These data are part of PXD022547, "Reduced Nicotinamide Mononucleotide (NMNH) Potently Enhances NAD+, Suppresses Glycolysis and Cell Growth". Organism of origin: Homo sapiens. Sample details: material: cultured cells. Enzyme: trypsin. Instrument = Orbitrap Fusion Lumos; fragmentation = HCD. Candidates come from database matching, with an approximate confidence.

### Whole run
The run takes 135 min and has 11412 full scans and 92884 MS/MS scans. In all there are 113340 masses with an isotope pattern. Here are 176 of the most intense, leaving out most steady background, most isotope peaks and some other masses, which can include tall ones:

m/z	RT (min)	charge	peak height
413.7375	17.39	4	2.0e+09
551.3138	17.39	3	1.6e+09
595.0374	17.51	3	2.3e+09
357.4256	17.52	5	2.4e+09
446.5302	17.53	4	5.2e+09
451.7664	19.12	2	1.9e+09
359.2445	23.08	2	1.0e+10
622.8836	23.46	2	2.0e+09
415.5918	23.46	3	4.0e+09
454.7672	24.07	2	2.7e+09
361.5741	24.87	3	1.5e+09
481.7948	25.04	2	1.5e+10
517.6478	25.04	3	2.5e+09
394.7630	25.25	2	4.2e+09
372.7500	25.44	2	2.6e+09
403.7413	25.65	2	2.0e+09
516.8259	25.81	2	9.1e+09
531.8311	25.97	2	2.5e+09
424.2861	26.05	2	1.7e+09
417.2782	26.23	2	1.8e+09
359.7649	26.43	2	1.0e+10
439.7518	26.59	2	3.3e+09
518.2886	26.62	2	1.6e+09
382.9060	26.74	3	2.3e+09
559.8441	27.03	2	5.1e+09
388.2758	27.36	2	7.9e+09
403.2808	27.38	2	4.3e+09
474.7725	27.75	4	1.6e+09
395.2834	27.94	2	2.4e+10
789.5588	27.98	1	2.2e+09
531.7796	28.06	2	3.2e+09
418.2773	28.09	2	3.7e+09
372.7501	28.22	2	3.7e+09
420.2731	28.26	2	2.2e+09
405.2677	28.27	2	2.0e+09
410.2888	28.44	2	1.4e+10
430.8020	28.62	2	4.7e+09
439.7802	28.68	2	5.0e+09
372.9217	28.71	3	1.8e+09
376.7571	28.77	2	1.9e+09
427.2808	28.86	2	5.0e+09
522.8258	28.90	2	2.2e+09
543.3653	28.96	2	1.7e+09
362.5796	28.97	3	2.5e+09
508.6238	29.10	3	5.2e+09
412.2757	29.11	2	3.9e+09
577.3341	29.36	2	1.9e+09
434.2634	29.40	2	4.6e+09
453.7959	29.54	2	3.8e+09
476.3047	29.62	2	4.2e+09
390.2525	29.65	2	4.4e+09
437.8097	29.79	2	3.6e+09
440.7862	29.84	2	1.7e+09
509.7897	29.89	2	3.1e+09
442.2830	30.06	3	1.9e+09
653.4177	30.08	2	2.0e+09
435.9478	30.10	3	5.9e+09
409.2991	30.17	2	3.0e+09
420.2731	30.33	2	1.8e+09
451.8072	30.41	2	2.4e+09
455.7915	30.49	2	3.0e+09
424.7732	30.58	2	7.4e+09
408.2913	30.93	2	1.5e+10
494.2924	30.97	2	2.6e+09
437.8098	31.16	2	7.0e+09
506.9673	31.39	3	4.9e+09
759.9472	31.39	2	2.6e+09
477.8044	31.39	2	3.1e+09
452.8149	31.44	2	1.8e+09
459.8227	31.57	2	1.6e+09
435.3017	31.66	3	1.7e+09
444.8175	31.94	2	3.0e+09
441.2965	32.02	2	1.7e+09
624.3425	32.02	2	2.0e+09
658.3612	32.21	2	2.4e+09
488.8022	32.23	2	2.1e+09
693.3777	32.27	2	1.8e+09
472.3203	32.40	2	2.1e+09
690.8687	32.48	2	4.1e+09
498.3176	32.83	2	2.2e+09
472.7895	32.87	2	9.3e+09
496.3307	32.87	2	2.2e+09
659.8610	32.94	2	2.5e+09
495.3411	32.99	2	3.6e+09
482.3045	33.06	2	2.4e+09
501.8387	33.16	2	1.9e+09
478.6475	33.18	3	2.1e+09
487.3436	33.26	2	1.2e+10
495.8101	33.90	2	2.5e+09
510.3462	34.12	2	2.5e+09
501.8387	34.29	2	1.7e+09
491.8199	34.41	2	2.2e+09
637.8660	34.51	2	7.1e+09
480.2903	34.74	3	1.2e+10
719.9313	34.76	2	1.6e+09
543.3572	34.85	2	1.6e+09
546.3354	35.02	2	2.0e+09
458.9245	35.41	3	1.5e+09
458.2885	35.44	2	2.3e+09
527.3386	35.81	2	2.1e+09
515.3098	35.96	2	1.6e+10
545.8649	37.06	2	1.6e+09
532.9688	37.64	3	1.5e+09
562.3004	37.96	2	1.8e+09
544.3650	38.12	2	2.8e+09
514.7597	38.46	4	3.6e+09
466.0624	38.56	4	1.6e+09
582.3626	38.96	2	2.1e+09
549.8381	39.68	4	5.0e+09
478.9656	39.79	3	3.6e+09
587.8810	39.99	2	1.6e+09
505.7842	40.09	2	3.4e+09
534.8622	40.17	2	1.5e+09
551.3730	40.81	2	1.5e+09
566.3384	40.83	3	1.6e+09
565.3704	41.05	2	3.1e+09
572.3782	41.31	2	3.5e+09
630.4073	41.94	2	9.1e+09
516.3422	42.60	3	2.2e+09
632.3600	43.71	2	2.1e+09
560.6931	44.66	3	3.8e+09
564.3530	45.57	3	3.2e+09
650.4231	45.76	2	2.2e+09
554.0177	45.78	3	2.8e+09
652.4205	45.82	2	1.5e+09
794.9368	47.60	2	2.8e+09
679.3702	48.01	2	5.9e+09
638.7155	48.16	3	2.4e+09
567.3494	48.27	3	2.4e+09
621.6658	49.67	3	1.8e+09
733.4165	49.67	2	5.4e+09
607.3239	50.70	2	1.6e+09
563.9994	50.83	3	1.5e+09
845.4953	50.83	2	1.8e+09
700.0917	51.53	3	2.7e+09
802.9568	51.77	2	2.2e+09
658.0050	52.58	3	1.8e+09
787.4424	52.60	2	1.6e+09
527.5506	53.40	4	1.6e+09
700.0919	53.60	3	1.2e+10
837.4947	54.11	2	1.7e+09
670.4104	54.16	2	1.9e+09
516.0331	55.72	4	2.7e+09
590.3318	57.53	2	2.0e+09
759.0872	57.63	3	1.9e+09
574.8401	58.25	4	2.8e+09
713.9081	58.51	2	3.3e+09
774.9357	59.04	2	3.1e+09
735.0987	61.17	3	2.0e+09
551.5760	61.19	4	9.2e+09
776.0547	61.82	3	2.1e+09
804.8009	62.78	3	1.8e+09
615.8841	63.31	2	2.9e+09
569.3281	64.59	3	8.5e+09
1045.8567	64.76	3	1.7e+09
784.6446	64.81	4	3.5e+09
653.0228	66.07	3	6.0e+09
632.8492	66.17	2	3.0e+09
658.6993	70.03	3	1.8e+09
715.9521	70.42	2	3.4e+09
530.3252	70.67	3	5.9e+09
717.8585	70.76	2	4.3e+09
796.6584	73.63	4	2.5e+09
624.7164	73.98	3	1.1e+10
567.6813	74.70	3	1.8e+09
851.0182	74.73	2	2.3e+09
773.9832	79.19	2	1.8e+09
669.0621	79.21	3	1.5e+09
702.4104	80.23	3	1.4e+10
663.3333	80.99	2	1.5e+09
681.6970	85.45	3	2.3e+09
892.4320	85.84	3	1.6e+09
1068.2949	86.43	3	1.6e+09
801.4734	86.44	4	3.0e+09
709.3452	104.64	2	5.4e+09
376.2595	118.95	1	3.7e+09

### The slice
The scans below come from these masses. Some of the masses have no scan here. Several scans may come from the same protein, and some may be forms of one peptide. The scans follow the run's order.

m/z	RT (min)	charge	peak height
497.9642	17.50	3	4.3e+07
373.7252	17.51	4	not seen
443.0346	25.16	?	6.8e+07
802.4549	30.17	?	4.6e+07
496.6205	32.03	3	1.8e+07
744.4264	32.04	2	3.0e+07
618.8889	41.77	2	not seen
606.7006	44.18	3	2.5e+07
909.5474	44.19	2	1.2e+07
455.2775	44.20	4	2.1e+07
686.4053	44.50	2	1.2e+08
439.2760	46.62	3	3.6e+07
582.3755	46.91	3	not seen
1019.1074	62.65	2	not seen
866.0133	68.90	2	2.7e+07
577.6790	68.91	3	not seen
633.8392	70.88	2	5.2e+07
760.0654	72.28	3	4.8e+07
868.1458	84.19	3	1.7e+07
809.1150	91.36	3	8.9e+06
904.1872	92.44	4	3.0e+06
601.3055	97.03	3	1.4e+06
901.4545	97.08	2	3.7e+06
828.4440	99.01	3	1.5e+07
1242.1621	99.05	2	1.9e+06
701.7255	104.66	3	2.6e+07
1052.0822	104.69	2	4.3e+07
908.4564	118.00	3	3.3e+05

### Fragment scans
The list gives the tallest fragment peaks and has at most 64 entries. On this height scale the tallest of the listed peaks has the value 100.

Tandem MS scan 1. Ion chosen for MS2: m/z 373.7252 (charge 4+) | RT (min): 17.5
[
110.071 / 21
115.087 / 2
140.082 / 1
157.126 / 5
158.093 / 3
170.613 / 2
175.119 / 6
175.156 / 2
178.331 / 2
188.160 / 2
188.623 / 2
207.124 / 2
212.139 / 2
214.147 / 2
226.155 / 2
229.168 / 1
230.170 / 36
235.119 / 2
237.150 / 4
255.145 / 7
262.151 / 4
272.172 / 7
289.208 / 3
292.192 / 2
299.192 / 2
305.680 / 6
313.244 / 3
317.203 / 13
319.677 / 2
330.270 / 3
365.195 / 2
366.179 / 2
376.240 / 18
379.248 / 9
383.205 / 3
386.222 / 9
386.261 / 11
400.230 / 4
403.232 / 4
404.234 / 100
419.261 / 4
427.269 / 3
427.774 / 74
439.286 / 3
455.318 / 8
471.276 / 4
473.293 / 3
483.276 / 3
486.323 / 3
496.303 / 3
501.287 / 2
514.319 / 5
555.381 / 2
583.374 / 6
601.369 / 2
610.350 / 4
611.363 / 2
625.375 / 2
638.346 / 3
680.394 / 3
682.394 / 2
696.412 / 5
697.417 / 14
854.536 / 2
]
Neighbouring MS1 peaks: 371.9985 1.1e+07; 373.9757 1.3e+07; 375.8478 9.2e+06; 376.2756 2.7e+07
Labelled peaks: {"175.119": "y1 +R", "272.172": "y2 +P", "400.230": "y3 +Q", "379.248": "y4 2+ +K[TMT6plex]", "854.536": "y5 +P", "427.774": "y5 2+", "496.303": "y6 2+ +H", "317.203": "b1 +[TMT6plex]-S", "404.234": "b2 +S", "501.287": "b3 +P", "638.346": "b4 +H", "319.677": "b4 2+", "158.093": "y1-NH3", "255.145": "y2-NH3", "383.205": "y3-NH3", "419.261": "y5-NH3 2+", "386.222": "b2-H2O", "483.276": "b3-H2O", "289.208": "a1", "376.240": "a2", "473.293": "a3", "610.350": "a4", "207.124": "internal-PH-CO", "235.119": "internal-PH", "455.318": "internal-PK[TMT6plex]", "486.323": "internal-K[TMT6plex]Q", "583.374": "internal-PK[TMT6plex]Q", "110.071": "imm H", "230.170": "intact tag"}
Best candidate: [TMT6plex]-SSPHPK[TMT6plex]QPR
Confidence: 99%
Close rivals: none close
Source protein: CWF19-like protein 1 (CWF19L1, Q69YN2)

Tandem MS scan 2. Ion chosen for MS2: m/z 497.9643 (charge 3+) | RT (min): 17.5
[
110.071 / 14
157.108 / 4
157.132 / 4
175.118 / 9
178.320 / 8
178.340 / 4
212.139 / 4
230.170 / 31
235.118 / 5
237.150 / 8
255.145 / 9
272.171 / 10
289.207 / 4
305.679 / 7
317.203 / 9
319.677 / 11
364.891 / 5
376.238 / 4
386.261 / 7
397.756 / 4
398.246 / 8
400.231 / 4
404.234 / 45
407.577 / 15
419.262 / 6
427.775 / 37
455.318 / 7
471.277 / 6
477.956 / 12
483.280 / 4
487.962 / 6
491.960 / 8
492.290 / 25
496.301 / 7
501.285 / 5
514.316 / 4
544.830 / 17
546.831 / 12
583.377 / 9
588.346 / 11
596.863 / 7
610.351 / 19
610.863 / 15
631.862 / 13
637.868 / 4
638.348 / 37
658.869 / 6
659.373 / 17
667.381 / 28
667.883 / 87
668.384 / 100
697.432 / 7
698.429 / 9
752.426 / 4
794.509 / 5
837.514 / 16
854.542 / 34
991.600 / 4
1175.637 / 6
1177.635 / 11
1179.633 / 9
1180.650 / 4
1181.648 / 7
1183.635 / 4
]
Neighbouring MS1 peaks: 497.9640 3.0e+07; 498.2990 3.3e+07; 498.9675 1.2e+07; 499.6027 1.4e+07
The same neutral mass as scan 1, in a different charge state and at about the same time. Shared peaks include scan 1's b4, b4 2+, y1, y2, y3, y5, y5 2+ and y6 2+.
Labelled peaks: {"175.118": "y1 +R", "272.171": "y2 +P", "400.231": "y3 +Q", "854.542": "y5 +PK[TMT6plex]", "427.775": "y5 2+", "991.600": "y6 +H", "496.301": "y6 2+", "544.830": "y7 2+ +P", "588.346": "y8 2+ +S", "317.203": "b1 +[TMT6plex]-S", "404.234": "b2 +S", "501.285": "b3 +P", "638.348": "b4 +H", "319.677": "b4 2+", "546.831": "b6 2+ +PK[TMT6plex]", "610.863": "b7 2+ +Q", "157.108": "y1-H2O", "255.145": "y2-NH3", "837.514": "y5-NH3", "419.262": "y5-NH3 2+", "483.280": "b3-H2O", "289.207": "a1", "376.238": "a2", "610.351": "a4", "491.960": "p-H2O 3+", "492.290": "p-NH3 3+", "235.118": "internal-PH", "455.318": "internal-PK[TMT6plex]", "583.377": "internal-PK[TMT6plex]Q", "110.071": "imm H", "230.170": "intact tag"}
Best candidate: [TMT6plex]-SSPHPK[TMT6plex]QPR
Confidence: 99%
Close rivals: none close
Source protein: CWF19-like protein 1 (CWF19L1, Q69YN2)

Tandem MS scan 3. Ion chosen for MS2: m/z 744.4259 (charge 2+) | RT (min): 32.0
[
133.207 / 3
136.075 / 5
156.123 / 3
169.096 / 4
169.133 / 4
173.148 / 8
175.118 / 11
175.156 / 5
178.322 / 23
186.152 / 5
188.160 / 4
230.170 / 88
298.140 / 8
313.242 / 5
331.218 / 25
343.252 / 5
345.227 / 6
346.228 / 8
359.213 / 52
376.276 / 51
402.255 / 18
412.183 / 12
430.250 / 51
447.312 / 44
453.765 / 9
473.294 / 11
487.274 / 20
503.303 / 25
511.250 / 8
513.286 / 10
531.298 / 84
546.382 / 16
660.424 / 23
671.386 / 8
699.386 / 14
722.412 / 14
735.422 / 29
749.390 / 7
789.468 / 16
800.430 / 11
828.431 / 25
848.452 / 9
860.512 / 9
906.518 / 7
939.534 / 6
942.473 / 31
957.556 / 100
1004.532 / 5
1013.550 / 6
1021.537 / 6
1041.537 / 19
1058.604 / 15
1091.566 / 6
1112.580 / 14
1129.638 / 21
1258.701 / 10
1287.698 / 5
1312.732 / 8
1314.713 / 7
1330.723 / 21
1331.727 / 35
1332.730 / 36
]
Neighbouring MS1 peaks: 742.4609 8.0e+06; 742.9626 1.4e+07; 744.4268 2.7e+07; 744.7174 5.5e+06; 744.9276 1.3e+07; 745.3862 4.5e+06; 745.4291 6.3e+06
Labelled peaks: {"376.276": "y1 +K[TMT6plex]", "447.312": "y2 +A", "546.382": "y3 +V", "660.424": "y4 +N", "789.468": "y5 +E", "860.512": "y6 +A", "957.556": "y7 +P", "1058.604": "y8 +T", "1129.638": "y9 +A", "359.213": "b1 +[TMT6plex]-E", "430.250": "b2 +A", "531.298": "b3 +T", "699.386": "b5 +PA", "828.431": "b6 +E", "942.473": "b7 +N", "1041.537": "b8 +V", "1112.580": "b9 +A", "513.286": "b3-H2O", "331.218": "a1", "402.255": "a2", "503.303": "a3", "800.430": "a6", "1013.550": "a8", "735.422": "p-H2O 2+", "169.096": "internal-PA", "298.140": "internal-PAE", "412.183": "internal-PAEN", "511.250": "internal-PAENV", "230.170": "intact tag"}
Best candidate: [TMT6plex]-EATPAENVAK[TMT6plex]
Confidence: 99%
Close rivals: none close
Source protein: FAST kinase domain-containing protein 5, mitochondrial (FASTKD5, Q7L8L6)

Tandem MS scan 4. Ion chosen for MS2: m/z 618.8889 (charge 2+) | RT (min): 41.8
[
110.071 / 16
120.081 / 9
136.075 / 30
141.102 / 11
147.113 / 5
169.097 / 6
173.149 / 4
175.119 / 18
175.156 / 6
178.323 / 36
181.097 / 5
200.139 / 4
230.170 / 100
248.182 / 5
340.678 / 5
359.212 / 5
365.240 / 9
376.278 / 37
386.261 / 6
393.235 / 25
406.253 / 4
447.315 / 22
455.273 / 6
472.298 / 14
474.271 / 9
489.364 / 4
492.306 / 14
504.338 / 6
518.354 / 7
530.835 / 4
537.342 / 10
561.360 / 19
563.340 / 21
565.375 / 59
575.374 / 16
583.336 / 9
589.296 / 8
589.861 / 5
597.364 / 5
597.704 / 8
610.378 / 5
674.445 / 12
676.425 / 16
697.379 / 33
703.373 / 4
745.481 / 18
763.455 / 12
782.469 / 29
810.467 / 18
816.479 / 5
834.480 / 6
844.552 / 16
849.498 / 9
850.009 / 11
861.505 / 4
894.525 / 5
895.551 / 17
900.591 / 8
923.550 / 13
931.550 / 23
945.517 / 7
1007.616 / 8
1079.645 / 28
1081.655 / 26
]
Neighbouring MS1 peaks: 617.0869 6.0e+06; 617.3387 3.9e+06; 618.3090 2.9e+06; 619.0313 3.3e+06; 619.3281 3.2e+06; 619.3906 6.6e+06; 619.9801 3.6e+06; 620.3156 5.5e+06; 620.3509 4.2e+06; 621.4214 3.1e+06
Labelled peaks: {"376.278": "y1 +K[TMT6plex]", "447.315": "y2 +A", "674.445": "y4 +QV", "844.552": "y6 +IG", "393.235": "b1 +[TMT6plex]-Y", "563.340": "b3 +IG", "861.505": "b6 +QVA", "365.240": "a1", "610.378": "p-NH3 2+", "136.075": "imm Y", "230.170": "intact tag"}
Best candidate: [TMT6plex]-YIGQVAK[TMT6plex]
Confidence: 75%
Close rivals: none close
Source protein: Dynein axonemal heavy chain 10 (DNAH10, Q8IVF4) (or a close relative), if the peptide is right

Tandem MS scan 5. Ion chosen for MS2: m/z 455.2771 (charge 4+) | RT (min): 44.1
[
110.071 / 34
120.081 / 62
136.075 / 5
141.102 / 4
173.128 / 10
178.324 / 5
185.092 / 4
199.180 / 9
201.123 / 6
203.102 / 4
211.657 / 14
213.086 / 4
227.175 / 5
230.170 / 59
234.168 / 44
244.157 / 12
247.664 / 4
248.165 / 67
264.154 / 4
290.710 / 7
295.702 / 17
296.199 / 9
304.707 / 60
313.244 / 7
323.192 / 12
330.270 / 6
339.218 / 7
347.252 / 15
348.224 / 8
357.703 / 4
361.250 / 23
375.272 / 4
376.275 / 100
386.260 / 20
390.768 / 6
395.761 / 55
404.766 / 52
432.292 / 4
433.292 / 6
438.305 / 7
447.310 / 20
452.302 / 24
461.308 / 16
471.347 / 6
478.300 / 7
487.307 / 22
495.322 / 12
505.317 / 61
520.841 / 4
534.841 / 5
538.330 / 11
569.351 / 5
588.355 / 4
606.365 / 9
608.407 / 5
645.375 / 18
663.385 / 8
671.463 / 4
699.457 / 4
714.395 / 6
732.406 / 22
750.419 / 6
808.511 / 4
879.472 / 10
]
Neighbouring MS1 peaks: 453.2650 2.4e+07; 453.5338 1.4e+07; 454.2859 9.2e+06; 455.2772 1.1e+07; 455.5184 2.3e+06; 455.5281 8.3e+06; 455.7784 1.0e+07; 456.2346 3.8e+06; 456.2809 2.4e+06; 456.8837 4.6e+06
Labelled peaks: {"376.275": "y1 +K[TMT6plex]", "505.317": "y2 +E", "606.365": "y3 +T", "663.385": "y4 +G", "750.419": "y5 +S", "495.322": "b2 +HK[TMT6plex]", "248.165": "b2 2+", "608.407": "b3 +I", "304.707": "b3 2+", "361.250": "b4 2+ +I", "404.766": "b5 2+ +S", "461.308": "b6 2+ +I", "534.841": "b7 2+ +F", "487.307": "y2-H2O", "244.157": "y2-H2O 2+", "588.355": "y3-H2O", "645.375": "y4-H2O", "323.192": "y4-H2O 2+", "732.406": "y5-H2O", "879.472": "y6-H2O", "478.300": "b2-NH3", "295.702": "b3-H2O 2+", "395.761": "b5-H2O 2+", "452.302": "b6-H2O 2+", "569.351": "b8-H2O 2+", "173.128": "internal-IS-CO", "199.180": "internal-II-CO", "201.123": "internal-IS", "227.175": "internal-II", "471.347": "internal-K[TMT6plex]I", "671.463": "internal-K[TMT6plex]IIS", "110.071": "imm H", "120.081": "imm F", "230.170": "intact tag"}
Best candidate: HK[TMT6plex]IISIFSGTEK[TMT6plex]
Confidence: 99%
Close rivals: none close
Source protein: Serine/threonine-protein kinase PAK 2 (PAK2, Q13177)

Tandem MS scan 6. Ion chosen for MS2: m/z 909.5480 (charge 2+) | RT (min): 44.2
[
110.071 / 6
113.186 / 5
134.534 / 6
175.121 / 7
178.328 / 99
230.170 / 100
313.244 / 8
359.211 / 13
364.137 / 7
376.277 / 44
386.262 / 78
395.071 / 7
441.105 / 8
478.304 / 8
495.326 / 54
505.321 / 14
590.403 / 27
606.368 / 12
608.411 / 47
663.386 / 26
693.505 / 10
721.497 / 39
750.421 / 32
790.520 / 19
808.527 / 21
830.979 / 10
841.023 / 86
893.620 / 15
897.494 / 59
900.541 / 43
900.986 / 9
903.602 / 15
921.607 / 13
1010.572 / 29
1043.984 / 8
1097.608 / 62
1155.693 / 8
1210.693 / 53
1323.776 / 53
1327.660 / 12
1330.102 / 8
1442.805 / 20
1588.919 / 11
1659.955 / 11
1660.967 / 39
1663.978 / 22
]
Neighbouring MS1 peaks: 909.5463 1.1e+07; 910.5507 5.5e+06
Same neutral mass as scan 5, in a different charge state and at about the same time. Shared peaks include that scan's b2, b3, y1, y2, y3, y4 and y5.
Labelled peaks: {"376.277": "y1 +K[TMT6plex]", "505.321": "y2 +E", "606.368": "y3 +T", "663.386": "y4 +G", "750.421": "y5 +S", "897.494": "y6 +F", "1010.572": "y7 +I", "1097.608": "y8 +S", "1210.693": "y9 +I", "1323.776": "y10 +I", "841.023": "y11 2+ +K[TMT6plex]", "495.326": "b2 +HK[TMT6plex]", "608.411": "b3 +I", "721.497": "b4 +I", "808.527": "b5 +S", "921.607": "b6 +I", "478.304": "b2-NH3", "590.403": "b3-H2O", "790.520": "b5-H2O", "903.602": "b6-H2O", "893.620": "a6", "900.541": "p-H2O 2+", "110.071": "imm H", "230.170": "intact tag"}
Best candidate: HK[TMT6plex]IISIFSGTEK[TMT6plex]
Confidence: 99%
Close rivals: none close
Source protein: Serine/threonine-protein kinase PAK 2 (PAK2, Q13177)

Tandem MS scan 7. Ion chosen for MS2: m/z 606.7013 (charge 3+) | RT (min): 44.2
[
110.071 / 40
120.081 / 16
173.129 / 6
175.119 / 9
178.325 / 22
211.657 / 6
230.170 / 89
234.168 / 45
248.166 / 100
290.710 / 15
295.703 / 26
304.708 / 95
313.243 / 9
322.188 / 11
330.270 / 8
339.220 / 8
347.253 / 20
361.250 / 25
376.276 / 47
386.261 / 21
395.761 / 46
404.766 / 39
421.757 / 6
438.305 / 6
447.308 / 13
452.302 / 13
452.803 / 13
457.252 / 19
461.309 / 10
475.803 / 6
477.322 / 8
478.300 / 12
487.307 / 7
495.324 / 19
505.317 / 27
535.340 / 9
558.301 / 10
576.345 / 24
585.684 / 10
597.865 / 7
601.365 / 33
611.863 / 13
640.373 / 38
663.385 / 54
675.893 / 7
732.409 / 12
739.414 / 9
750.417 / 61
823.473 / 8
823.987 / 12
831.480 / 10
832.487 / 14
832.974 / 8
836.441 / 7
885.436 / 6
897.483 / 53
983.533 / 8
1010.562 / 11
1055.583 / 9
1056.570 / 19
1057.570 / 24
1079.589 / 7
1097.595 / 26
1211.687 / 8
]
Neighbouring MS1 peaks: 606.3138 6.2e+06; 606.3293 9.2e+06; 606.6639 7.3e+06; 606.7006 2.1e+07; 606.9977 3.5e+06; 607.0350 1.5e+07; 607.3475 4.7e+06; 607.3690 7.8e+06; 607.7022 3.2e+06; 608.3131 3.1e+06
The same neutral mass as scan 6, at another charge and at about the same time. Recurring here: scan 6's b2, y1, y2, y4, y5, y6, y7 and y8.
Labelled peaks: {"376.276": "y1 +K[TMT6plex]", "505.317": "y2 +E", "663.385": "y4 +GT", "750.417": "y5 +S", "897.483": "y6 +F", "1010.562": "y7 +I", "1097.595": "y8 +S", "495.324": "b2 +HK[TMT6plex]", "248.166": "b2 2+", "304.708": "b3 2+ +I", "361.250": "b4 2+ +I", "404.766": "b5 2+ +S", "461.309": "b6 2+ +I", "487.307": "y2-H2O", "732.409": "y5-H2O", "1079.589": "y8-H2O", "478.300": "b2-NH3", "295.703": "b3-H2O 2+", "395.761": "b5-H2O 2+", "452.302": "b6-H2O 2+", "597.865": "b9-H2O 2+", "110.071": "imm H", "120.081": "imm F", "230.170": "intact tag", "452.803": "b6-H2O 2+ 13C"}
Best candidate: HK[TMT6plex]IISIFSGTEK[TMT6plex]
Confidence: 99%
Close rivals: none close
Source protein: Serine/threonine-protein kinase PAK 2 (PAK2, Q13177)

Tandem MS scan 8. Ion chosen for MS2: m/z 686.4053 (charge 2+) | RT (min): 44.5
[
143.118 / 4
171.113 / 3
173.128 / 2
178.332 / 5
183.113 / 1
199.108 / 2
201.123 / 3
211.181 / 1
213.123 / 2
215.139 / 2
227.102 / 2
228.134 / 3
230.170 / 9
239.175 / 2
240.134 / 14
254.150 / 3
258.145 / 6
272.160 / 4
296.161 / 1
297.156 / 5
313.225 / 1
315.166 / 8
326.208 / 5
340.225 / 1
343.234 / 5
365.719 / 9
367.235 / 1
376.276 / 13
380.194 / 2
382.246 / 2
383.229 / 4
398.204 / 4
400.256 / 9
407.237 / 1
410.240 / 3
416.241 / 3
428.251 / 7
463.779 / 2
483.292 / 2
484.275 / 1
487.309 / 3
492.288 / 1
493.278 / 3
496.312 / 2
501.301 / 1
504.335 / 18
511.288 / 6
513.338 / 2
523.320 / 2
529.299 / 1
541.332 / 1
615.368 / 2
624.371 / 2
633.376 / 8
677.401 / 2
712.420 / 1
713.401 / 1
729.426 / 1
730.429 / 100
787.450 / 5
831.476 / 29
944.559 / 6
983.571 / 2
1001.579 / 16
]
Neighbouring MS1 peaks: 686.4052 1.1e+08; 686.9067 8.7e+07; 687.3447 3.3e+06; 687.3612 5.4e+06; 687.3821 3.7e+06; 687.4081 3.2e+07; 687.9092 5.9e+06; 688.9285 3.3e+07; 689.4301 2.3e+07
Labelled peaks: no assignments
Best candidate: no confident match

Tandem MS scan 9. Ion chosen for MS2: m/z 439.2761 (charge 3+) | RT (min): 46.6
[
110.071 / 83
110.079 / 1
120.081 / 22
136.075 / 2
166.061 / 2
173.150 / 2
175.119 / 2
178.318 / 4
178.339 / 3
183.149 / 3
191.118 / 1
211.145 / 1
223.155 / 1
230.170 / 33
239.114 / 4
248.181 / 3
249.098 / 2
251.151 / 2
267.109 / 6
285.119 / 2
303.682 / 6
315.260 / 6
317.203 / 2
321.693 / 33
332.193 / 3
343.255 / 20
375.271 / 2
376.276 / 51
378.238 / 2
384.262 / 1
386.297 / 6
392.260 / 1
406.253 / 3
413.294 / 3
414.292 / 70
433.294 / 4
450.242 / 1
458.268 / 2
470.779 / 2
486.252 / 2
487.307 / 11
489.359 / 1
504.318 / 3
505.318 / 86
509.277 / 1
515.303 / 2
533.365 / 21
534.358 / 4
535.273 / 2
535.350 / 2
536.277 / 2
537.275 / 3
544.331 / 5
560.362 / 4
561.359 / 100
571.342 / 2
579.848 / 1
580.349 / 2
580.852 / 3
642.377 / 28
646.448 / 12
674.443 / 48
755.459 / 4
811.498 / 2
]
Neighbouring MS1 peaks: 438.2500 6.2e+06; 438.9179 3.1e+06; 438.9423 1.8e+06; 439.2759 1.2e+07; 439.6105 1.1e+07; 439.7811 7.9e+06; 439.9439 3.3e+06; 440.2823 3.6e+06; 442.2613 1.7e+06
Labelled peaks: {"376.276": "y1 +K[TMT6plex]", "505.318": "y2 +E", "642.377": "y3 +H", "321.693": "y3 2+", "755.459": "y4 +L", "378.238": "y4 2+", "343.255": "b1 +[TMT6plex]-L", "414.292": "b2 +A", "561.359": "b3 +F", "674.443": "b4 +L", "811.498": "b5 +H", "406.253": "b5 2+", "470.779": "b6 2+ +E", "487.307": "y2-H2O", "315.260": "a1", "386.297": "a2", "533.365": "a3", "646.448": "a4", "223.155": "internal-LH-CO", "239.114": "internal-HE-CO", "249.098": "internal-HE-H2O", "251.151": "internal-LH", "267.109": "internal-HE", "110.071": "imm H", "120.081": "imm F", "230.170": "intact tag"}
Best candidate: [TMT6plex]-LAFLHEK[TMT6plex]
Confidence: 99%
Close rivals: none close
Source protein: FAST kinase domain-containing protein 5, mitochondrial (FASTKD5, Q7L8L6)

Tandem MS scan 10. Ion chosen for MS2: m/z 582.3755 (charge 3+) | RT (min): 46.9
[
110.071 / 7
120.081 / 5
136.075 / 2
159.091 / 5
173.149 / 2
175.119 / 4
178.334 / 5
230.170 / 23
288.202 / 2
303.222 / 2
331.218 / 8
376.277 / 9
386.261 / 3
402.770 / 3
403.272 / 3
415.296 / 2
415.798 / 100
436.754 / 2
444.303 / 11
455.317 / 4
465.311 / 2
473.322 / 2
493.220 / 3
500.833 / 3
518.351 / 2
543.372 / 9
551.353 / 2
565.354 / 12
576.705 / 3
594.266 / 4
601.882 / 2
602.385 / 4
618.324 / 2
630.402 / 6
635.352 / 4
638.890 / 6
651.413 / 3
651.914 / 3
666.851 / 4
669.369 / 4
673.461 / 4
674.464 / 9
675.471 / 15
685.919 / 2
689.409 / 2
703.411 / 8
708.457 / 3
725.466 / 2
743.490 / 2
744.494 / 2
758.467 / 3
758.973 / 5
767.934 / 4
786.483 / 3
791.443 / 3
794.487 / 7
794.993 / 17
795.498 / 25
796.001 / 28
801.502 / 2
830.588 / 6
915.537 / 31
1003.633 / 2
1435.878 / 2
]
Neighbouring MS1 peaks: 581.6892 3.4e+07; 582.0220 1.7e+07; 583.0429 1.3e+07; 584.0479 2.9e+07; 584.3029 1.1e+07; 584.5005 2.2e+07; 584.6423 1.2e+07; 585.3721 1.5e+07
Labelled peaks: {"376.277": "y1 +K[TMT6plex]", "830.588": "y3 +PK[TMT6plex]", "415.798": "y3 2+", "601.882": "y7 2+", "651.413": "y8 2+ +V", "331.218": "b1 +[TMT6plex]-T", "444.303": "b2 +I", "543.372": "b3 +V", "630.402": "b4 +S", "743.490": "b5 +I", "915.537": "b7 +GD", "303.222": "a1", "576.705": "p-NH3 3+", "455.317": "internal-PK[TMT6plex]", "230.170": "intact tag", "651.914": "y8 2+ 13C"}
Best candidate: [TMT6plex]-TIVSIGDPK[TMT6plex]K[TMT6plex]
Confidence: 99%
Close rivals: none close
Source protein: Serine/threonine-protein kinase PAK 2 (PAK2, Q13177)

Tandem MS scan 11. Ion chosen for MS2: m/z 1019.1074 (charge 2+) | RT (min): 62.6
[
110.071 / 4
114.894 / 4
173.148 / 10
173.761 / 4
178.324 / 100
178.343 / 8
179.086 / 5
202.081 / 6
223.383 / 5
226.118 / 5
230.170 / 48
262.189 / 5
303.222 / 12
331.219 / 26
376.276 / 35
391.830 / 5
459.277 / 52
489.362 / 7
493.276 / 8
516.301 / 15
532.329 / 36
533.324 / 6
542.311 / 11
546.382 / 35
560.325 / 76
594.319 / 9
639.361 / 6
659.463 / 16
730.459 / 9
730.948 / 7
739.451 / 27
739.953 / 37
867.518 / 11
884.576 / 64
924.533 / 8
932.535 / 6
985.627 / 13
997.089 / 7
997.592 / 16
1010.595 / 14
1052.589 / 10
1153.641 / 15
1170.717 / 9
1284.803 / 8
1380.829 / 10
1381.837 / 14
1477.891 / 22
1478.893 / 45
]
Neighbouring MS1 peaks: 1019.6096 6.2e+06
Labelled peaks: {"376.276": "y1 +K[TMT6plex]", "489.362": "y2 +L", "546.382": "y3 +G", "659.463": "y4 +L", "884.576": "y6 +PQ", "985.627": "y7 +T", "1170.717": "y9 +GQ", "1380.829": "y11 +PL", "1477.891": "y12 +P", "739.451": "y12 2+", "331.219": "b1 +[TMT6plex]-T", "459.277": "b2 +Q", "560.325": "b3 +T", "867.518": "b6 +PPL", "924.533": "b7 +G", "1052.589": "b8 +Q", "1153.641": "b9 +T", "730.948": "y12-NH3 2+", "542.311": "b3-H2O", "639.361": "b4-H2O", "303.222": "a1", "532.329": "a3", "1010.595": "p-NH3 2+", "226.118": "internal-PQ", "493.276": "internal-PPLGQ", "230.170": "intact tag", "739.953": "y12 2+ 13C", "1381.837": "y11 13C"}
Best candidate: [TMT6plex]-TQTPPLGQTPQLGLK[TMT6plex]
Confidence: 99%
Close rivals: none close
Source protein: Eukaryotic translation initiation factor 4 gamma 2 (EIF4G2, P78344)

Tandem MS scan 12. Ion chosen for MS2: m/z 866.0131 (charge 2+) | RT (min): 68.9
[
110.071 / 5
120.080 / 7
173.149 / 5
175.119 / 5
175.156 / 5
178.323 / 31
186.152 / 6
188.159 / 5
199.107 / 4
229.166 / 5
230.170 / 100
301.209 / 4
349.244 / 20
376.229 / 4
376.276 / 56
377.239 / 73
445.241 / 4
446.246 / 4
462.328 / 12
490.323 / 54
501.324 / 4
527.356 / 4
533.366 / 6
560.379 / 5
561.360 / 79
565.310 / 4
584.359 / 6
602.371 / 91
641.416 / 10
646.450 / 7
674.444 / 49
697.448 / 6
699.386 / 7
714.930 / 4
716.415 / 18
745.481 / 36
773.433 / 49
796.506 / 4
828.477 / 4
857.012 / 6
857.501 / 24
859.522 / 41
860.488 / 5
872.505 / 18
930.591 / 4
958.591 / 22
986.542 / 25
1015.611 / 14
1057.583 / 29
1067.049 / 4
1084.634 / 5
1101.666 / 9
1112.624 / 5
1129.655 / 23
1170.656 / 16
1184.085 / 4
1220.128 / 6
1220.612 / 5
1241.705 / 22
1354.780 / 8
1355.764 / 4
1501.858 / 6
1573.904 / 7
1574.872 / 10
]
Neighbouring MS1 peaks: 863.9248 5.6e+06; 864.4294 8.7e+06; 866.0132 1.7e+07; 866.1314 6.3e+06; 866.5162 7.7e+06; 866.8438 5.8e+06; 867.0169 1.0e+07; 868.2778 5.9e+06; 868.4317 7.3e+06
Labelled peaks: {"376.276": "y1 +K[TMT6plex]", "602.371": "y3 +PE", "716.415": "y4 +N", "773.433": "y5 +G", "872.505": "y6 +V", "986.542": "y7 +N", "1057.583": "y8 +A", "1241.705": "y10 +AL", "1354.780": "y11 +I", "377.239": "b1 +[TMT6plex]-F", "490.323": "b2 +I", "561.360": "b3 +A", "674.444": "b4 +L", "745.481": "b5 +A", "859.522": "b6 +N", "958.591": "b7 +V", "1015.611": "b8 +G", "1129.655": "b9 +N", "1355.764": "b11 +PE", "584.359": "y3-H2O", "699.386": "y4-NH3", "1112.624": "b9-NH3", "349.244": "a1", "462.328": "a2", "533.366": "a3", "646.450": "a4", "930.591": "a7", "1101.666": "a9", "857.012": "p-H2O 2+", "857.501": "p-NH3 2+", "120.080": "imm F", "230.170": "intact tag"}
Best candidate: [TMT6plex]-FIALANVGNPEK[TMT6plex]
Confidence: 99%
Close rivals: none close
Source protein: CWF19-like protein 1 (CWF19L1, Q69YN2)

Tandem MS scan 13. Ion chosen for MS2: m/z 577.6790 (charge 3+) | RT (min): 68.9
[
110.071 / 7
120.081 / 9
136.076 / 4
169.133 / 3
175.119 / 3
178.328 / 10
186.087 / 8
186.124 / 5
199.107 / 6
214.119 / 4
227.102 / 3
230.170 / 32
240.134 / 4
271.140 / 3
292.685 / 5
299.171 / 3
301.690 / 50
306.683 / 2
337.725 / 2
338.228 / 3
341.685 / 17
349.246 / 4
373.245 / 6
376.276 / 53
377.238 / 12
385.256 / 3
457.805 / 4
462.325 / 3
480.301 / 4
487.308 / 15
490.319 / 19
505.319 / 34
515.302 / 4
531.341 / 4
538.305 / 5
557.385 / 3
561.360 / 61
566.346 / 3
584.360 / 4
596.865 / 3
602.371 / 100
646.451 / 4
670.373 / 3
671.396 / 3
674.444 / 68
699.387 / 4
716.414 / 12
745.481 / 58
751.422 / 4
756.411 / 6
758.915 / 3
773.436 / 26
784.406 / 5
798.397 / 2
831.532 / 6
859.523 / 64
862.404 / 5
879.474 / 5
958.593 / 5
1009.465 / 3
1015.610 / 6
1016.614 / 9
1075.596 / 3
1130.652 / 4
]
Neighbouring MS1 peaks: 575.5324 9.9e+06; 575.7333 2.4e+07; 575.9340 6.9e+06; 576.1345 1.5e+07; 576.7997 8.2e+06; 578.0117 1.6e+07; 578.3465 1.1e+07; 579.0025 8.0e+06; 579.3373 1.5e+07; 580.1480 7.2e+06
Same neutral mass as scan 12, in a different charge state and at about the same time. The peaks in common include scan 12's b5, b6, b7, b8, y1, y3, y4 and y5.
Labelled peaks: {"376.276": "y1 +K[TMT6plex]", "505.319": "y2 +E", "602.371": "y3 +P", "301.690": "y3 2+", "716.414": "y4 +N", "773.436": "y5 +G", "377.238": "b1 +[TMT6plex]-F", "490.319": "b2 +I", "561.360": "b3 +A", "674.444": "b4 +L", "745.481": "b5 +A", "859.523": "b6 +N", "958.593": "b7 +V", "1015.610": "b8 +G", "487.308": "y2-H2O", "584.360": "y3-H2O", "292.685": "y3-H2O 2+", "699.387": "y4-NH3", "756.411": "y5-NH3", "349.246": "a1", "462.325": "a2", "646.451": "a4", "831.532": "a6", "186.087": "internal-AN", "186.124": "internal-NV-CO", "199.107": "internal-PE-CO", "214.119": "internal-NV", "227.102": "internal-PE", "271.140": "internal-NVG", "299.171": "internal-LAN", "120.081": "imm F", "230.170": "intact tag"}
Best candidate: [TMT6plex]-FIALANVGNPEK[TMT6plex]
Confidence: 99%
Close rivals: none close
Source protein: CWF19-like protein 1 (CWF19L1, Q69YN2)

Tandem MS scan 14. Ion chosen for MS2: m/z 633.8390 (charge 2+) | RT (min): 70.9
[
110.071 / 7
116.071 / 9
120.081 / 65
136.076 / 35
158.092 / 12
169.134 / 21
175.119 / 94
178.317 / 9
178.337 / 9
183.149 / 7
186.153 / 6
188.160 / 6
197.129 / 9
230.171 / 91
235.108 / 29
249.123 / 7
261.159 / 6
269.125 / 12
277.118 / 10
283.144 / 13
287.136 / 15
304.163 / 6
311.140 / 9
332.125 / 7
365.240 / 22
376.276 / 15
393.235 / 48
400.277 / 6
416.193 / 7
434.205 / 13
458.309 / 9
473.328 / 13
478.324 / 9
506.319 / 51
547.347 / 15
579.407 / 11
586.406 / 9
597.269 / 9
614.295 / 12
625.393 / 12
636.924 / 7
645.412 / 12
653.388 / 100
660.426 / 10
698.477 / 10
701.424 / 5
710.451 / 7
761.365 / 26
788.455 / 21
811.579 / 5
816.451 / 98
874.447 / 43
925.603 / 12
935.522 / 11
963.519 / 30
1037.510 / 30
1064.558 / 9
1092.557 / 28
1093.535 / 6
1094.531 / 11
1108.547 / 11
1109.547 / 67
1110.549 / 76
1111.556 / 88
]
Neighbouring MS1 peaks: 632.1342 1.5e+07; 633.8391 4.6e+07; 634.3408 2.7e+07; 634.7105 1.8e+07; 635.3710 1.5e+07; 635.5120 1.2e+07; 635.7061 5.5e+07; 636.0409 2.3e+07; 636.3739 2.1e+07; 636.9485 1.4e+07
Labelled peaks: {"175.119": "y1 +R", "304.163": "y2 +E", "614.295": "y4 +YF", "761.365": "y5 +F", "874.447": "y6 +L", "393.235": "b1 +[TMT6plex]-Y", "506.319": "b2 +L", "653.388": "b3 +F", "816.451": "b4 +Y", "963.519": "b5 +F", "1092.557": "b6 +E", "158.092": "y1-NH3", "287.136": "y2-NH3", "434.205": "y3-NH3", "597.269": "y4-NH3", "365.240": "a1", "478.324": "a2", "625.393": "a3", "788.455": "a4", "935.522": "a5", "249.123": "internal-FE-CO", "261.159": "internal-LF", "277.118": "internal-FE", "283.144": "internal-FY-CO", "311.140": "internal-FY", "120.081": "imm F", "136.076": "imm Y", "230.171": "intact tag"}
Best candidate: [TMT6plex]-YLFYFER
Confidence: 99%
Close rivals: none close
Source protein: E3 ubiquitin-protein ligase ARIH2 (ARIH2, O95376)

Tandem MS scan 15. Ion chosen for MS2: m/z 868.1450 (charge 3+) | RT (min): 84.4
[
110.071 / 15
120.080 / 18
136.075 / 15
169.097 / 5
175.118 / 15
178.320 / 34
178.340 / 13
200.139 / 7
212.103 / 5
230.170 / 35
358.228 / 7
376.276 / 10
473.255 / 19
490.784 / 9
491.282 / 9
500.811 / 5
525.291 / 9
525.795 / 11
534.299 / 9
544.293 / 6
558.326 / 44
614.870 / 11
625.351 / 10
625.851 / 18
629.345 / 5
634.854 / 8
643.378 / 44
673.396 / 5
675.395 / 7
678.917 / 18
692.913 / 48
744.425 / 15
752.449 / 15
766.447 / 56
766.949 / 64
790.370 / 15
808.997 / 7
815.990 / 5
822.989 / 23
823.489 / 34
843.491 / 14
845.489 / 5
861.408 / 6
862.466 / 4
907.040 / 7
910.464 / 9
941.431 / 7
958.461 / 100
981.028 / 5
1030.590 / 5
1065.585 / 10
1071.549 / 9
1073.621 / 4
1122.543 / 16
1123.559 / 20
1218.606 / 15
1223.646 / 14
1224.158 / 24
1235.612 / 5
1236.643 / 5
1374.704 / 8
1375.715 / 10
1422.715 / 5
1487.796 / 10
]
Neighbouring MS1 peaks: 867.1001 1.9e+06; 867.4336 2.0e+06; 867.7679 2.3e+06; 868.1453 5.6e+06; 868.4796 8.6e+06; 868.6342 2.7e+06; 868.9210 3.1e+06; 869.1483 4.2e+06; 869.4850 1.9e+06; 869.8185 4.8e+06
Labelled peaks: {"175.118": "y1 +R", "790.370": "y7", "861.408": "y8 +A", "958.461": "y9 +P", "1071.549": "y10 +I", "1218.606": "y11 +F", "1374.704": "y13 +GV", "1487.796": "y14 +L", "1065.585": "y18 2+", "358.228": "b1 +[TMT6plex]-Q", "473.255": "b2 +D", "544.293": "b3 +A", "500.811": "b5 2+ +VK[TMT6plex]", "558.326": "b6 2+ +D", "614.870": "b7 2+ +L", "643.378": "b8 2+ +G", "692.913": "b9 2+ +V", "766.447": "b10 2+ +F", "822.989": "b11 2+ +I", "907.040": "b13 2+ +PA", "941.431": "y9-NH3", "625.351": "b4-H2O", "862.466": "p-NH3 3+", "169.097": "internal-PA", "120.080": "imm F", "230.170": "intact tag", "766.949": "b10 2+ 13C", "823.489": "b11 2+ 13C", "1375.715": "y13 13C"}
Best candidate: [TMT6plex]-QDAVK[TMT6plex]DLGVFIPAPMAQGMR
Confidence: 99%
Close rivals: none close
Source protein: Eukaryotic translation initiation factor 4 gamma 2 (EIF4G2, P78344)

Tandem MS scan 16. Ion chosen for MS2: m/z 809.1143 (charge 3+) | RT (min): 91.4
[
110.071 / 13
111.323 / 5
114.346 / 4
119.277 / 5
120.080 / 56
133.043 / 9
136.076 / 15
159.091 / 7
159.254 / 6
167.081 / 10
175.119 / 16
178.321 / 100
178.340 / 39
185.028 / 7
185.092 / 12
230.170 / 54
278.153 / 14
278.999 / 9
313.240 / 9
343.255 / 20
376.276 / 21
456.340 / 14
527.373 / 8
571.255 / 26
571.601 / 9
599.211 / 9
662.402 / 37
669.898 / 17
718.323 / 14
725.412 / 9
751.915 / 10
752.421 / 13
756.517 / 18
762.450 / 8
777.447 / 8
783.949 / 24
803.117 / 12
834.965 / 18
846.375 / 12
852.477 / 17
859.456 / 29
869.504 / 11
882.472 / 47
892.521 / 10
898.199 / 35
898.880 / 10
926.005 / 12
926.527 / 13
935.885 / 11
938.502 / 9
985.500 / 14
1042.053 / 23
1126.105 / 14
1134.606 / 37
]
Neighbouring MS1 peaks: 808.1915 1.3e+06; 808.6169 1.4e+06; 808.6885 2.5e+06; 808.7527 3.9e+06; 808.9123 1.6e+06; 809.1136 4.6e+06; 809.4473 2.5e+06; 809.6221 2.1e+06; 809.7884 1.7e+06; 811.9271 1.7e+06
Labelled peaks: {"175.119": "y1 +R", "662.402": "y5", "669.898": "y9 2+", "783.949": "y11 2+ +VE", "985.500": "y15 2+", "1042.053": "y16 2+ +L", "343.255": "b1 +[TMT6plex]-L", "456.340": "b2 +L", "527.373": "b3 +A", "859.456": "b6 +C[Carbamidomethyl]GD", "882.472": "b12 2+", "1126.105": "b16 2+", "725.412": "y10-H2O 2+", "803.117": "p-H2O 3+", "120.080": "imm F", "133.043": "imm C(cam)", "230.170": "intact tag"}
Best candidate: [TMT6plex]-LLAC[Carbamidomethyl]GDVEGK[TMT6plex]FDILFNR
Confidence: 90%
Close rivals: none close
Source protein: CWF19-like protein 1 (CWF19L1, Q69YN2)

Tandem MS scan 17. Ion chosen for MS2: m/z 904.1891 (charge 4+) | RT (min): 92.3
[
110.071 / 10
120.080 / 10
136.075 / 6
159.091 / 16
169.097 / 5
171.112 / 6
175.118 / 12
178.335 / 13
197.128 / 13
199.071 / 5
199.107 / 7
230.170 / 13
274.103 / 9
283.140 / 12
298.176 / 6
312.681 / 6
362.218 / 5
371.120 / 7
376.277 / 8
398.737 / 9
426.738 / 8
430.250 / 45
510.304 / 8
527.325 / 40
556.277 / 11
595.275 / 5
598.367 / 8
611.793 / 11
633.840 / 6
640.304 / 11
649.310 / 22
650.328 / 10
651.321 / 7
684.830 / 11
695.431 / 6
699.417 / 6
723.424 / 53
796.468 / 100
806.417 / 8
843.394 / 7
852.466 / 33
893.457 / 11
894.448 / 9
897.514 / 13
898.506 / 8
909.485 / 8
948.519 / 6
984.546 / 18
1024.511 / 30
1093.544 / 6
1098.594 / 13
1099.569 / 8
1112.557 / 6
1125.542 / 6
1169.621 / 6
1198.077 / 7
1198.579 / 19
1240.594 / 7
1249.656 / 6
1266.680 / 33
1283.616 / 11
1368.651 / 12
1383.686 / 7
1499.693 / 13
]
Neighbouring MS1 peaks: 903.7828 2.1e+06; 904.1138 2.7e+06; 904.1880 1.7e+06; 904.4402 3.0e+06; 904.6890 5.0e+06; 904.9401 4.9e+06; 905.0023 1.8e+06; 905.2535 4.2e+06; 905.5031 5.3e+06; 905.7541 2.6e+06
Labelled peaks: {"175.118": "y1 +R", "527.325": "y5", "598.367": "y6 +A", "699.417": "y7 +T", "796.468": "y8 +P", "398.737": "y8 2+", "897.514": "y9 +T", "984.546": "y10 +S", "1098.594": "y11 +N", "1169.621": "y12 +A", "1266.680": "y13 +P", "633.840": "y13 2+", "430.250": "b2 +[TMT6plex]-EA", "723.424": "b5 +PPV", "852.466": "b6 +E", "909.485": "b7 +G", "1024.511": "b8 +D", "1240.594": "b10 +SE", "1368.651": "b12 +GA", "1499.693": "b13 +M", "510.304": "y5-NH3", "1249.656": "y13-NH3", "1093.544": "b9-H2O", "695.431": "a5", "169.097": "internal-AP", "171.112": "internal-AV", "197.128": "internal-PV", "199.107": "internal-TP", "274.103": "internal-SEG", "283.140": "internal-PAN", "595.275": "internal-PPVEGD", "120.080": "imm F", "159.091": "imm W", "230.170": "intact tag"}
Best candidate: [TMT6plex]-EAPPVEGDSEGAMWTAVFDEPANSTPTAPGVVR
Confidence: 99%
Close rivals: none close
Source protein: Serine/threonine-protein phosphatase 6 regulatory subunit 2 (PPP6R2, O75170)

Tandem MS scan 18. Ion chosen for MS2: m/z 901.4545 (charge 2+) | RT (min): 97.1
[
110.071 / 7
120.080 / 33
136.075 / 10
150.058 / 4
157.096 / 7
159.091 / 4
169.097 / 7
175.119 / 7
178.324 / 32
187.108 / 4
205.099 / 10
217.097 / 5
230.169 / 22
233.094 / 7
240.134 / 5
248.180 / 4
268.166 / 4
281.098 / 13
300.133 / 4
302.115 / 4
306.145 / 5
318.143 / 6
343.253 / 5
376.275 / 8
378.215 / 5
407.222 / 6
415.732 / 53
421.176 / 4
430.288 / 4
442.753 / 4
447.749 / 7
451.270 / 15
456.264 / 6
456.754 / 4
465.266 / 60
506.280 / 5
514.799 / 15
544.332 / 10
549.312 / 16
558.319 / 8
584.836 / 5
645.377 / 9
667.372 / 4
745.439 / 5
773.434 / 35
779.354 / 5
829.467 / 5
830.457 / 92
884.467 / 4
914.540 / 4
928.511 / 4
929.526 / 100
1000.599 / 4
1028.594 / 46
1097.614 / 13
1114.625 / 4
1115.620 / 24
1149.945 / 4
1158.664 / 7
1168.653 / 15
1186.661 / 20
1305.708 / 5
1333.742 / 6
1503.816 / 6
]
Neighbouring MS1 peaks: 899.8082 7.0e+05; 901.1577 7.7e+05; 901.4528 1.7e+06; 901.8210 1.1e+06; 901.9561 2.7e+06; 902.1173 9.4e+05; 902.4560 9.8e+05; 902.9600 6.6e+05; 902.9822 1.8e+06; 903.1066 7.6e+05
Labelled peaks: {"150.058": "y1 +M", "281.098": "y2 +M", "343.253": "b1 +[TMT6plex]-L", "430.288": "b2 +S", "544.332": "b3 +N", "645.377": "b4 +T", "773.434": "b5 +Q", "830.457": "b6 +G", "929.526": "b7 +V", "1028.594": "b8 +V", "1115.620": "b9 +S", "1186.661": "b10 +A", "1333.742": "b11 +F", "1097.614": "b9-H2O", "1168.653": "b10-H2O", "1503.816": "b13-H2O", "745.439": "a5", "1000.599": "a8", "1158.664": "a10", "157.096": "internal-GV", "169.097": "internal-VS-H2O", "187.108": "internal-VS", "205.099": "internal-TM-CO", "233.094": "internal-TM", "306.145": "internal-SAF", "120.080": "imm F", "230.169": "intact tag"}
Best candidate: [TMT6plex]-LSNTQGVVSAFSTMM
Confidence: 99%
Close rivals: none close
Source protein: ATP synthase peripheral stalk subunit OSCP, mitochondrial (ATP5PO, P48047)

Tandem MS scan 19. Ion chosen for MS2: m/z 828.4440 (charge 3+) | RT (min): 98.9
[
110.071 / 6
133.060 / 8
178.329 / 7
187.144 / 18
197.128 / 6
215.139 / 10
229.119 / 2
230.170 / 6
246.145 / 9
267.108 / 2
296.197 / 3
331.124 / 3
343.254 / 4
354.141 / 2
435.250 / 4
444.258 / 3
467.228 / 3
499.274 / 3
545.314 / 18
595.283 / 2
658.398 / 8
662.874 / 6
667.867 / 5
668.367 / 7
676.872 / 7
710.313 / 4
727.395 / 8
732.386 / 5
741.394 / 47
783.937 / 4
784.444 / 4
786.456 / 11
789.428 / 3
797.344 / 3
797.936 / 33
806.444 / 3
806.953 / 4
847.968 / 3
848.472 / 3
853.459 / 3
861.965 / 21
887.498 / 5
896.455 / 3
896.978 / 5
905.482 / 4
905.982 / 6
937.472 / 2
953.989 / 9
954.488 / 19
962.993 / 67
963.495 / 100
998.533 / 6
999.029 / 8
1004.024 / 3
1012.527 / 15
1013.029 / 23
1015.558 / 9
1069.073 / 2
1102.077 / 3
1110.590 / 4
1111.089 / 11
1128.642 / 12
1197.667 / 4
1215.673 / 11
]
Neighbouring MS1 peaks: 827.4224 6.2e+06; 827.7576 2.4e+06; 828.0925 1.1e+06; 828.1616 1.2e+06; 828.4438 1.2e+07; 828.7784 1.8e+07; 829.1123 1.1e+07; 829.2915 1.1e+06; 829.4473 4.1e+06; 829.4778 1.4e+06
Labelled peaks: {"133.060": "y1 +N", "246.145": "y2 +I", "343.254": "b1 +[TMT6plex]-L", "545.314": "b3 +SD", "658.398": "b4 +L", "786.456": "b5 +Q", "887.498": "b6 +T", "1015.558": "b7 +Q", "1128.642": "b8 +L", "1215.673": "b9 +S", "676.872": "b10 2+ +H", "741.394": "b11 2+ +E", "797.936": "b12 2+ +I", "861.965": "b13 2+ +Q", "905.482": "b14 2+ +S", "962.993": "b15 2+ +D", "1012.527": "b16 2+ +V", "1069.073": "b17 2+ +L", "229.119": "y2-NH3", "998.533": "b7-NH3", "1197.667": "b9-H2O", "667.867": "b10-H2O 2+", "732.386": "b11-H2O 2+", "789.428": "b12-NH3 2+", "853.459": "b13-NH3 2+", "953.989": "b15-H2O 2+", "954.488": "b15-NH3 2+", "1004.024": "b16-NH3 2+", "1110.590": "b18-H2O 2+", "1111.089": "b18-NH3 2+", "187.144": "internal-LT-CO", "197.128": "internal-LT-H2O", "215.139": "internal-LT", "267.108": "internal-HE", "331.124": "internal-QSD", "354.141": "internal-SHE", "467.228": "internal-LSHE", "110.071": "imm H", "230.170": "intact tag", "668.367": "b10-H2O 2+ 13C", "905.982": "b14 2+ 13C", "963.495": "b15 2+ 13C", "1013.029": "b16 2+ 13C"}
Best candidate: [TMT6plex]-LSDLQTQLSHEIQSDVLTIN
Confidence: 99%
Close rivals: none close
Source protein: DNA-directed RNA polymerase II subunit RPB3 (POLR2C, P19387)

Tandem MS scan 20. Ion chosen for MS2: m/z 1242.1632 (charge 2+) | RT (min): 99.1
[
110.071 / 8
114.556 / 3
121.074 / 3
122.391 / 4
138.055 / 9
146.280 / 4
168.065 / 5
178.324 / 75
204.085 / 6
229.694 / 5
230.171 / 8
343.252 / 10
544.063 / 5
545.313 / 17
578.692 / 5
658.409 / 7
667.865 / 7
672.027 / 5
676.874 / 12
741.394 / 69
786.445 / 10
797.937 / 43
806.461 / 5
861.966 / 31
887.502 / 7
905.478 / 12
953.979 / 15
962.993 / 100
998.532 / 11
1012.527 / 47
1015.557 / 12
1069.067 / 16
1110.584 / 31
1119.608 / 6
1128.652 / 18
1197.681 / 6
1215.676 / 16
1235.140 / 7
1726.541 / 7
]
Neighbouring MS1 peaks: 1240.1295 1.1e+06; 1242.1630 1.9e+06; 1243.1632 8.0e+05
The same neutral mass as scan 19, in a different charge state and at about the same time. The peaks in common include scan 19's b10 2+, b11 2+, b12 2+, b13 2+, b14 2+, b15 2+, b16 2+ and b17 2+.
Labelled peaks: {"343.252": "b1 +[TMT6plex]-L", "545.313": "b3 +SD", "786.445": "b5 +LQ", "887.502": "b6 +T", "1015.557": "b7 +Q", "1128.652": "b8 +L", "1215.676": "b9 +S", "676.874": "b10 2+ +H", "741.394": "b11 2+ +E", "797.937": "b12 2+ +I", "861.966": "b13 2+ +Q", "905.478": "b14 2+ +S", "962.993": "b15 2+ +D", "1012.527": "b16 2+ +V", "1069.067": "b17 2+ +L", "1119.608": "b18 2+ +T", "998.532": "b7-NH3", "1197.681": "b9-H2O", "667.865": "b10-H2O 2+", "953.979": "b15-H2O 2+", "1110.584": "b18-H2O 2+", "110.071": "imm H", "230.171": "intact tag"}
Best candidate: [TMT6plex]-LSDLQTQLSHEIQSDVLTIN
Confidence: 99%
Close rivals: none close
Source protein: DNA-directed RNA polymerase II subunit RPB3 (POLR2C, P19387)

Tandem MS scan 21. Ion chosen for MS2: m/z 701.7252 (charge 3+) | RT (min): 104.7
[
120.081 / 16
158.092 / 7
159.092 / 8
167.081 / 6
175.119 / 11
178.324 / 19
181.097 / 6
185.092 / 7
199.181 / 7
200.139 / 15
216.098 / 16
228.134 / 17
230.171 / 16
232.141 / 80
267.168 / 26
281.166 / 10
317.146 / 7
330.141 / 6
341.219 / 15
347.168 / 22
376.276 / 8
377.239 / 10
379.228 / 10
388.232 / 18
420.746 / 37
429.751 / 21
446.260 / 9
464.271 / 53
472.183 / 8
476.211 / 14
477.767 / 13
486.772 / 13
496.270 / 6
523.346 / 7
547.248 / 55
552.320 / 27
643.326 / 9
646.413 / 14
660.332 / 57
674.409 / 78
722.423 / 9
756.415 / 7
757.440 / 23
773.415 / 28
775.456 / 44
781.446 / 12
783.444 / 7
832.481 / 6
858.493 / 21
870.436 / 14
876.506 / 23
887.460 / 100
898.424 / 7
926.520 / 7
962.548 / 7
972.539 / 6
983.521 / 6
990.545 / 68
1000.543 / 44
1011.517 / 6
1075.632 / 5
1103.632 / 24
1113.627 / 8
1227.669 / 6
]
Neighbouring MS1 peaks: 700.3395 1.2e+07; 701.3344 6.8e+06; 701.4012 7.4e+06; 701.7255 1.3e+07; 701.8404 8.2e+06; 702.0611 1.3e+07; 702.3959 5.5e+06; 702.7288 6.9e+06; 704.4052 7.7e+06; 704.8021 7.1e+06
Labelled peaks: {"175.119": "y1 +R", "232.141": "y2 +G", "347.168": "y3 +N[Deamidated]", "476.211": "y4 +E", "547.248": "y5 +A", "660.332": "y6 +L", "773.415": "y7 +L", "887.460": "y8 +N", "1000.543": "y9 +I", "1113.627": "y10 +L", "1227.669": "y11 +N", "377.239": "b1 +[TMT6plex]-F", "464.271": "b2 +S", "674.409": "b4 +PL", "775.456": "b5 +T", "876.506": "b6 +T", "990.545": "b7 +N", "1103.632": "b8 +L", "158.092": "y1-NH3", "330.141": "y3-NH3", "870.436": "y8-NH3", "983.521": "y9-NH3", "446.260": "b2-H2O", "757.440": "b5-H2O", "858.493": "b6-H2O", "972.539": "b7-H2O", "646.413": "a4", "962.548": "a7", "1075.632": "a8", "167.081": "internal-SP-H2O", "185.092": "internal-SP", "200.139": "internal-NL-CO", "216.098": "internal-TN", "228.134": "internal-NL", "317.146": "internal-TTN", "341.219": "internal-NLI", "120.081": "imm F", "230.171": "intact tag"}
Best candidate: [TMT6plex]-FSPLTTNLINLLAEN[Deamidated]GR
Confidence: 99%
Close rivals: none close
Source protein: ATP synthase peripheral stalk subunit OSCP, mitochondrial (ATP5PO, P48047)

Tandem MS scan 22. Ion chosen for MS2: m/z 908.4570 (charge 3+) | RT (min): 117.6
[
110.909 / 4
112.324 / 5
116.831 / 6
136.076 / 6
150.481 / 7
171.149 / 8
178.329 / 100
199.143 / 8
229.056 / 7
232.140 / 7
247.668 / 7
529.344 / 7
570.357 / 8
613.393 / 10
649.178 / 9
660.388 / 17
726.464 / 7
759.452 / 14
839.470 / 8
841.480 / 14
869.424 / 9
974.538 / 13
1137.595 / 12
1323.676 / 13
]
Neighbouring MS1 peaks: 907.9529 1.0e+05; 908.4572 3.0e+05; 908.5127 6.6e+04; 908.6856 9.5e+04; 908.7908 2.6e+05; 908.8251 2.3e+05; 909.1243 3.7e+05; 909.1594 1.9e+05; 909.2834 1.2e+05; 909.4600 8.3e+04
Labelled peaks: no assignments
Best candidate: none found

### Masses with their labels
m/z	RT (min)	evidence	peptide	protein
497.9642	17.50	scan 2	[TMT6plex]-SSPHPK[TMT6plex]QPR	CWF19L1
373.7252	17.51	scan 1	[TMT6plex]-SSPHPK[TMT6plex]QPR	CWF19L1
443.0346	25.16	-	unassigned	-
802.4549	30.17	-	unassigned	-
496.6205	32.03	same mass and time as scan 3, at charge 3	[TMT6plex]-EATPAENVAK[TMT6plex]	FASTKD5
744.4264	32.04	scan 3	[TMT6plex]-EATPAENVAK[TMT6plex]	FASTKD5
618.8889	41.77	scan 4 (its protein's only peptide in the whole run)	[TMT6plex]-YIGQVAK[TMT6plex] (uncertain)	DNAH10 (or a close relative), if the peptide is right (rests on one peptide)
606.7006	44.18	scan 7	HK[TMT6plex]IISIFSGTEK[TMT6plex]	PAK2
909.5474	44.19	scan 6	HK[TMT6plex]IISIFSGTEK[TMT6plex]	PAK2
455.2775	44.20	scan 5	HK[TMT6plex]IISIFSGTEK[TMT6plex]	PAK2
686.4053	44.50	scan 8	unassigned	-
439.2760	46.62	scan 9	[TMT6plex]-LAFLHEK[TMT6plex]	FASTKD5
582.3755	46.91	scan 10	[TMT6plex]-TIVSIGDPK[TMT6plex]K[TMT6plex]	PAK2
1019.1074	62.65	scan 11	[TMT6plex]-TQTPPLGQTPQLGLK[TMT6plex]	EIF4G2
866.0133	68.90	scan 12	[TMT6plex]-FIALANVGNPEK[TMT6plex]	CWF19L1
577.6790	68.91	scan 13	[TMT6plex]-FIALANVGNPEK[TMT6plex]	CWF19L1
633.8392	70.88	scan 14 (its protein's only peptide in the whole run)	[TMT6plex]-YLFYFER	ARIH2 (rests on one peptide)
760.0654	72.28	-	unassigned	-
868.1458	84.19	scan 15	[TMT6plex]-QDAVK[TMT6plex]DLGVFIPAPMAQGMR	EIF4G2
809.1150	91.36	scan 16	[TMT6plex]-LLAC[Carbamidomethyl]GDVEGK[TMT6plex]FDILFNR	CWF19L1
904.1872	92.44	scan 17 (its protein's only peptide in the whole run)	[TMT6plex]-EAPPVEGDSEGAMWTAVFDEPANSTPTAPGVVR	PPP6R2 (rests on one peptide)
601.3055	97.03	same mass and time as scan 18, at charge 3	[TMT6plex]-LSNTQGVVSAFSTMM	ATP5PO
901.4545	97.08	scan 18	[TMT6plex]-LSNTQGVVSAFSTMM	ATP5PO
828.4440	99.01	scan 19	[TMT6plex]-LSDLQTQLSHEIQSDVLTIN	POLR2C
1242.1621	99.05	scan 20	[TMT6plex]-LSDLQTQLSHEIQSDVLTIN	POLR2C
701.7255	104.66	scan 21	[TMT6plex]-FSPLTTNLINLLAEN[Deamidated]GR	ATP5PO
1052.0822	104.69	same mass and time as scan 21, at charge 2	[TMT6plex]-FSPLTTNLINLLAEN[Deamidated]GR	ATP5PO
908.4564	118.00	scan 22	unassigned	-

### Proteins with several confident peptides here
- Scans 1, 2, 12, 13 and 16: 3 peptides of CWF19-like protein 1 (CWF19L1, Q69YN2). These scans cover residues 8-24, 223-234 and 311-319 of its 538 residues.
- Scans 3 and 9: 2 peptides of FAST kinase domain-containing protein 5, mitochondrial (FASTKD5, Q7L8L6). These scans cover residues 606-615 and 752-758 of its 764 residues.
- Scans 5, 6, 7 and 10: 2 peptides of Serine/threonine-protein kinase PAK 2 (PAK2, Q13177). These scans cover residues 51-62 and 238-247 of its 524 residues.
- Scans 11 and 15: 2 peptides of Eukaryotic translation initiation factor 4 gamma 2 (EIF4G2, P78344). These scans cover residues 328-347 and 506-520 of its 907 residues.
- Scans 18 and 21: 2 peptides of ATP synthase peripheral stalk subunit OSCP, mitochondrial (ATP5PO, P48047). These scans cover residues 101-132 of its 213 residues.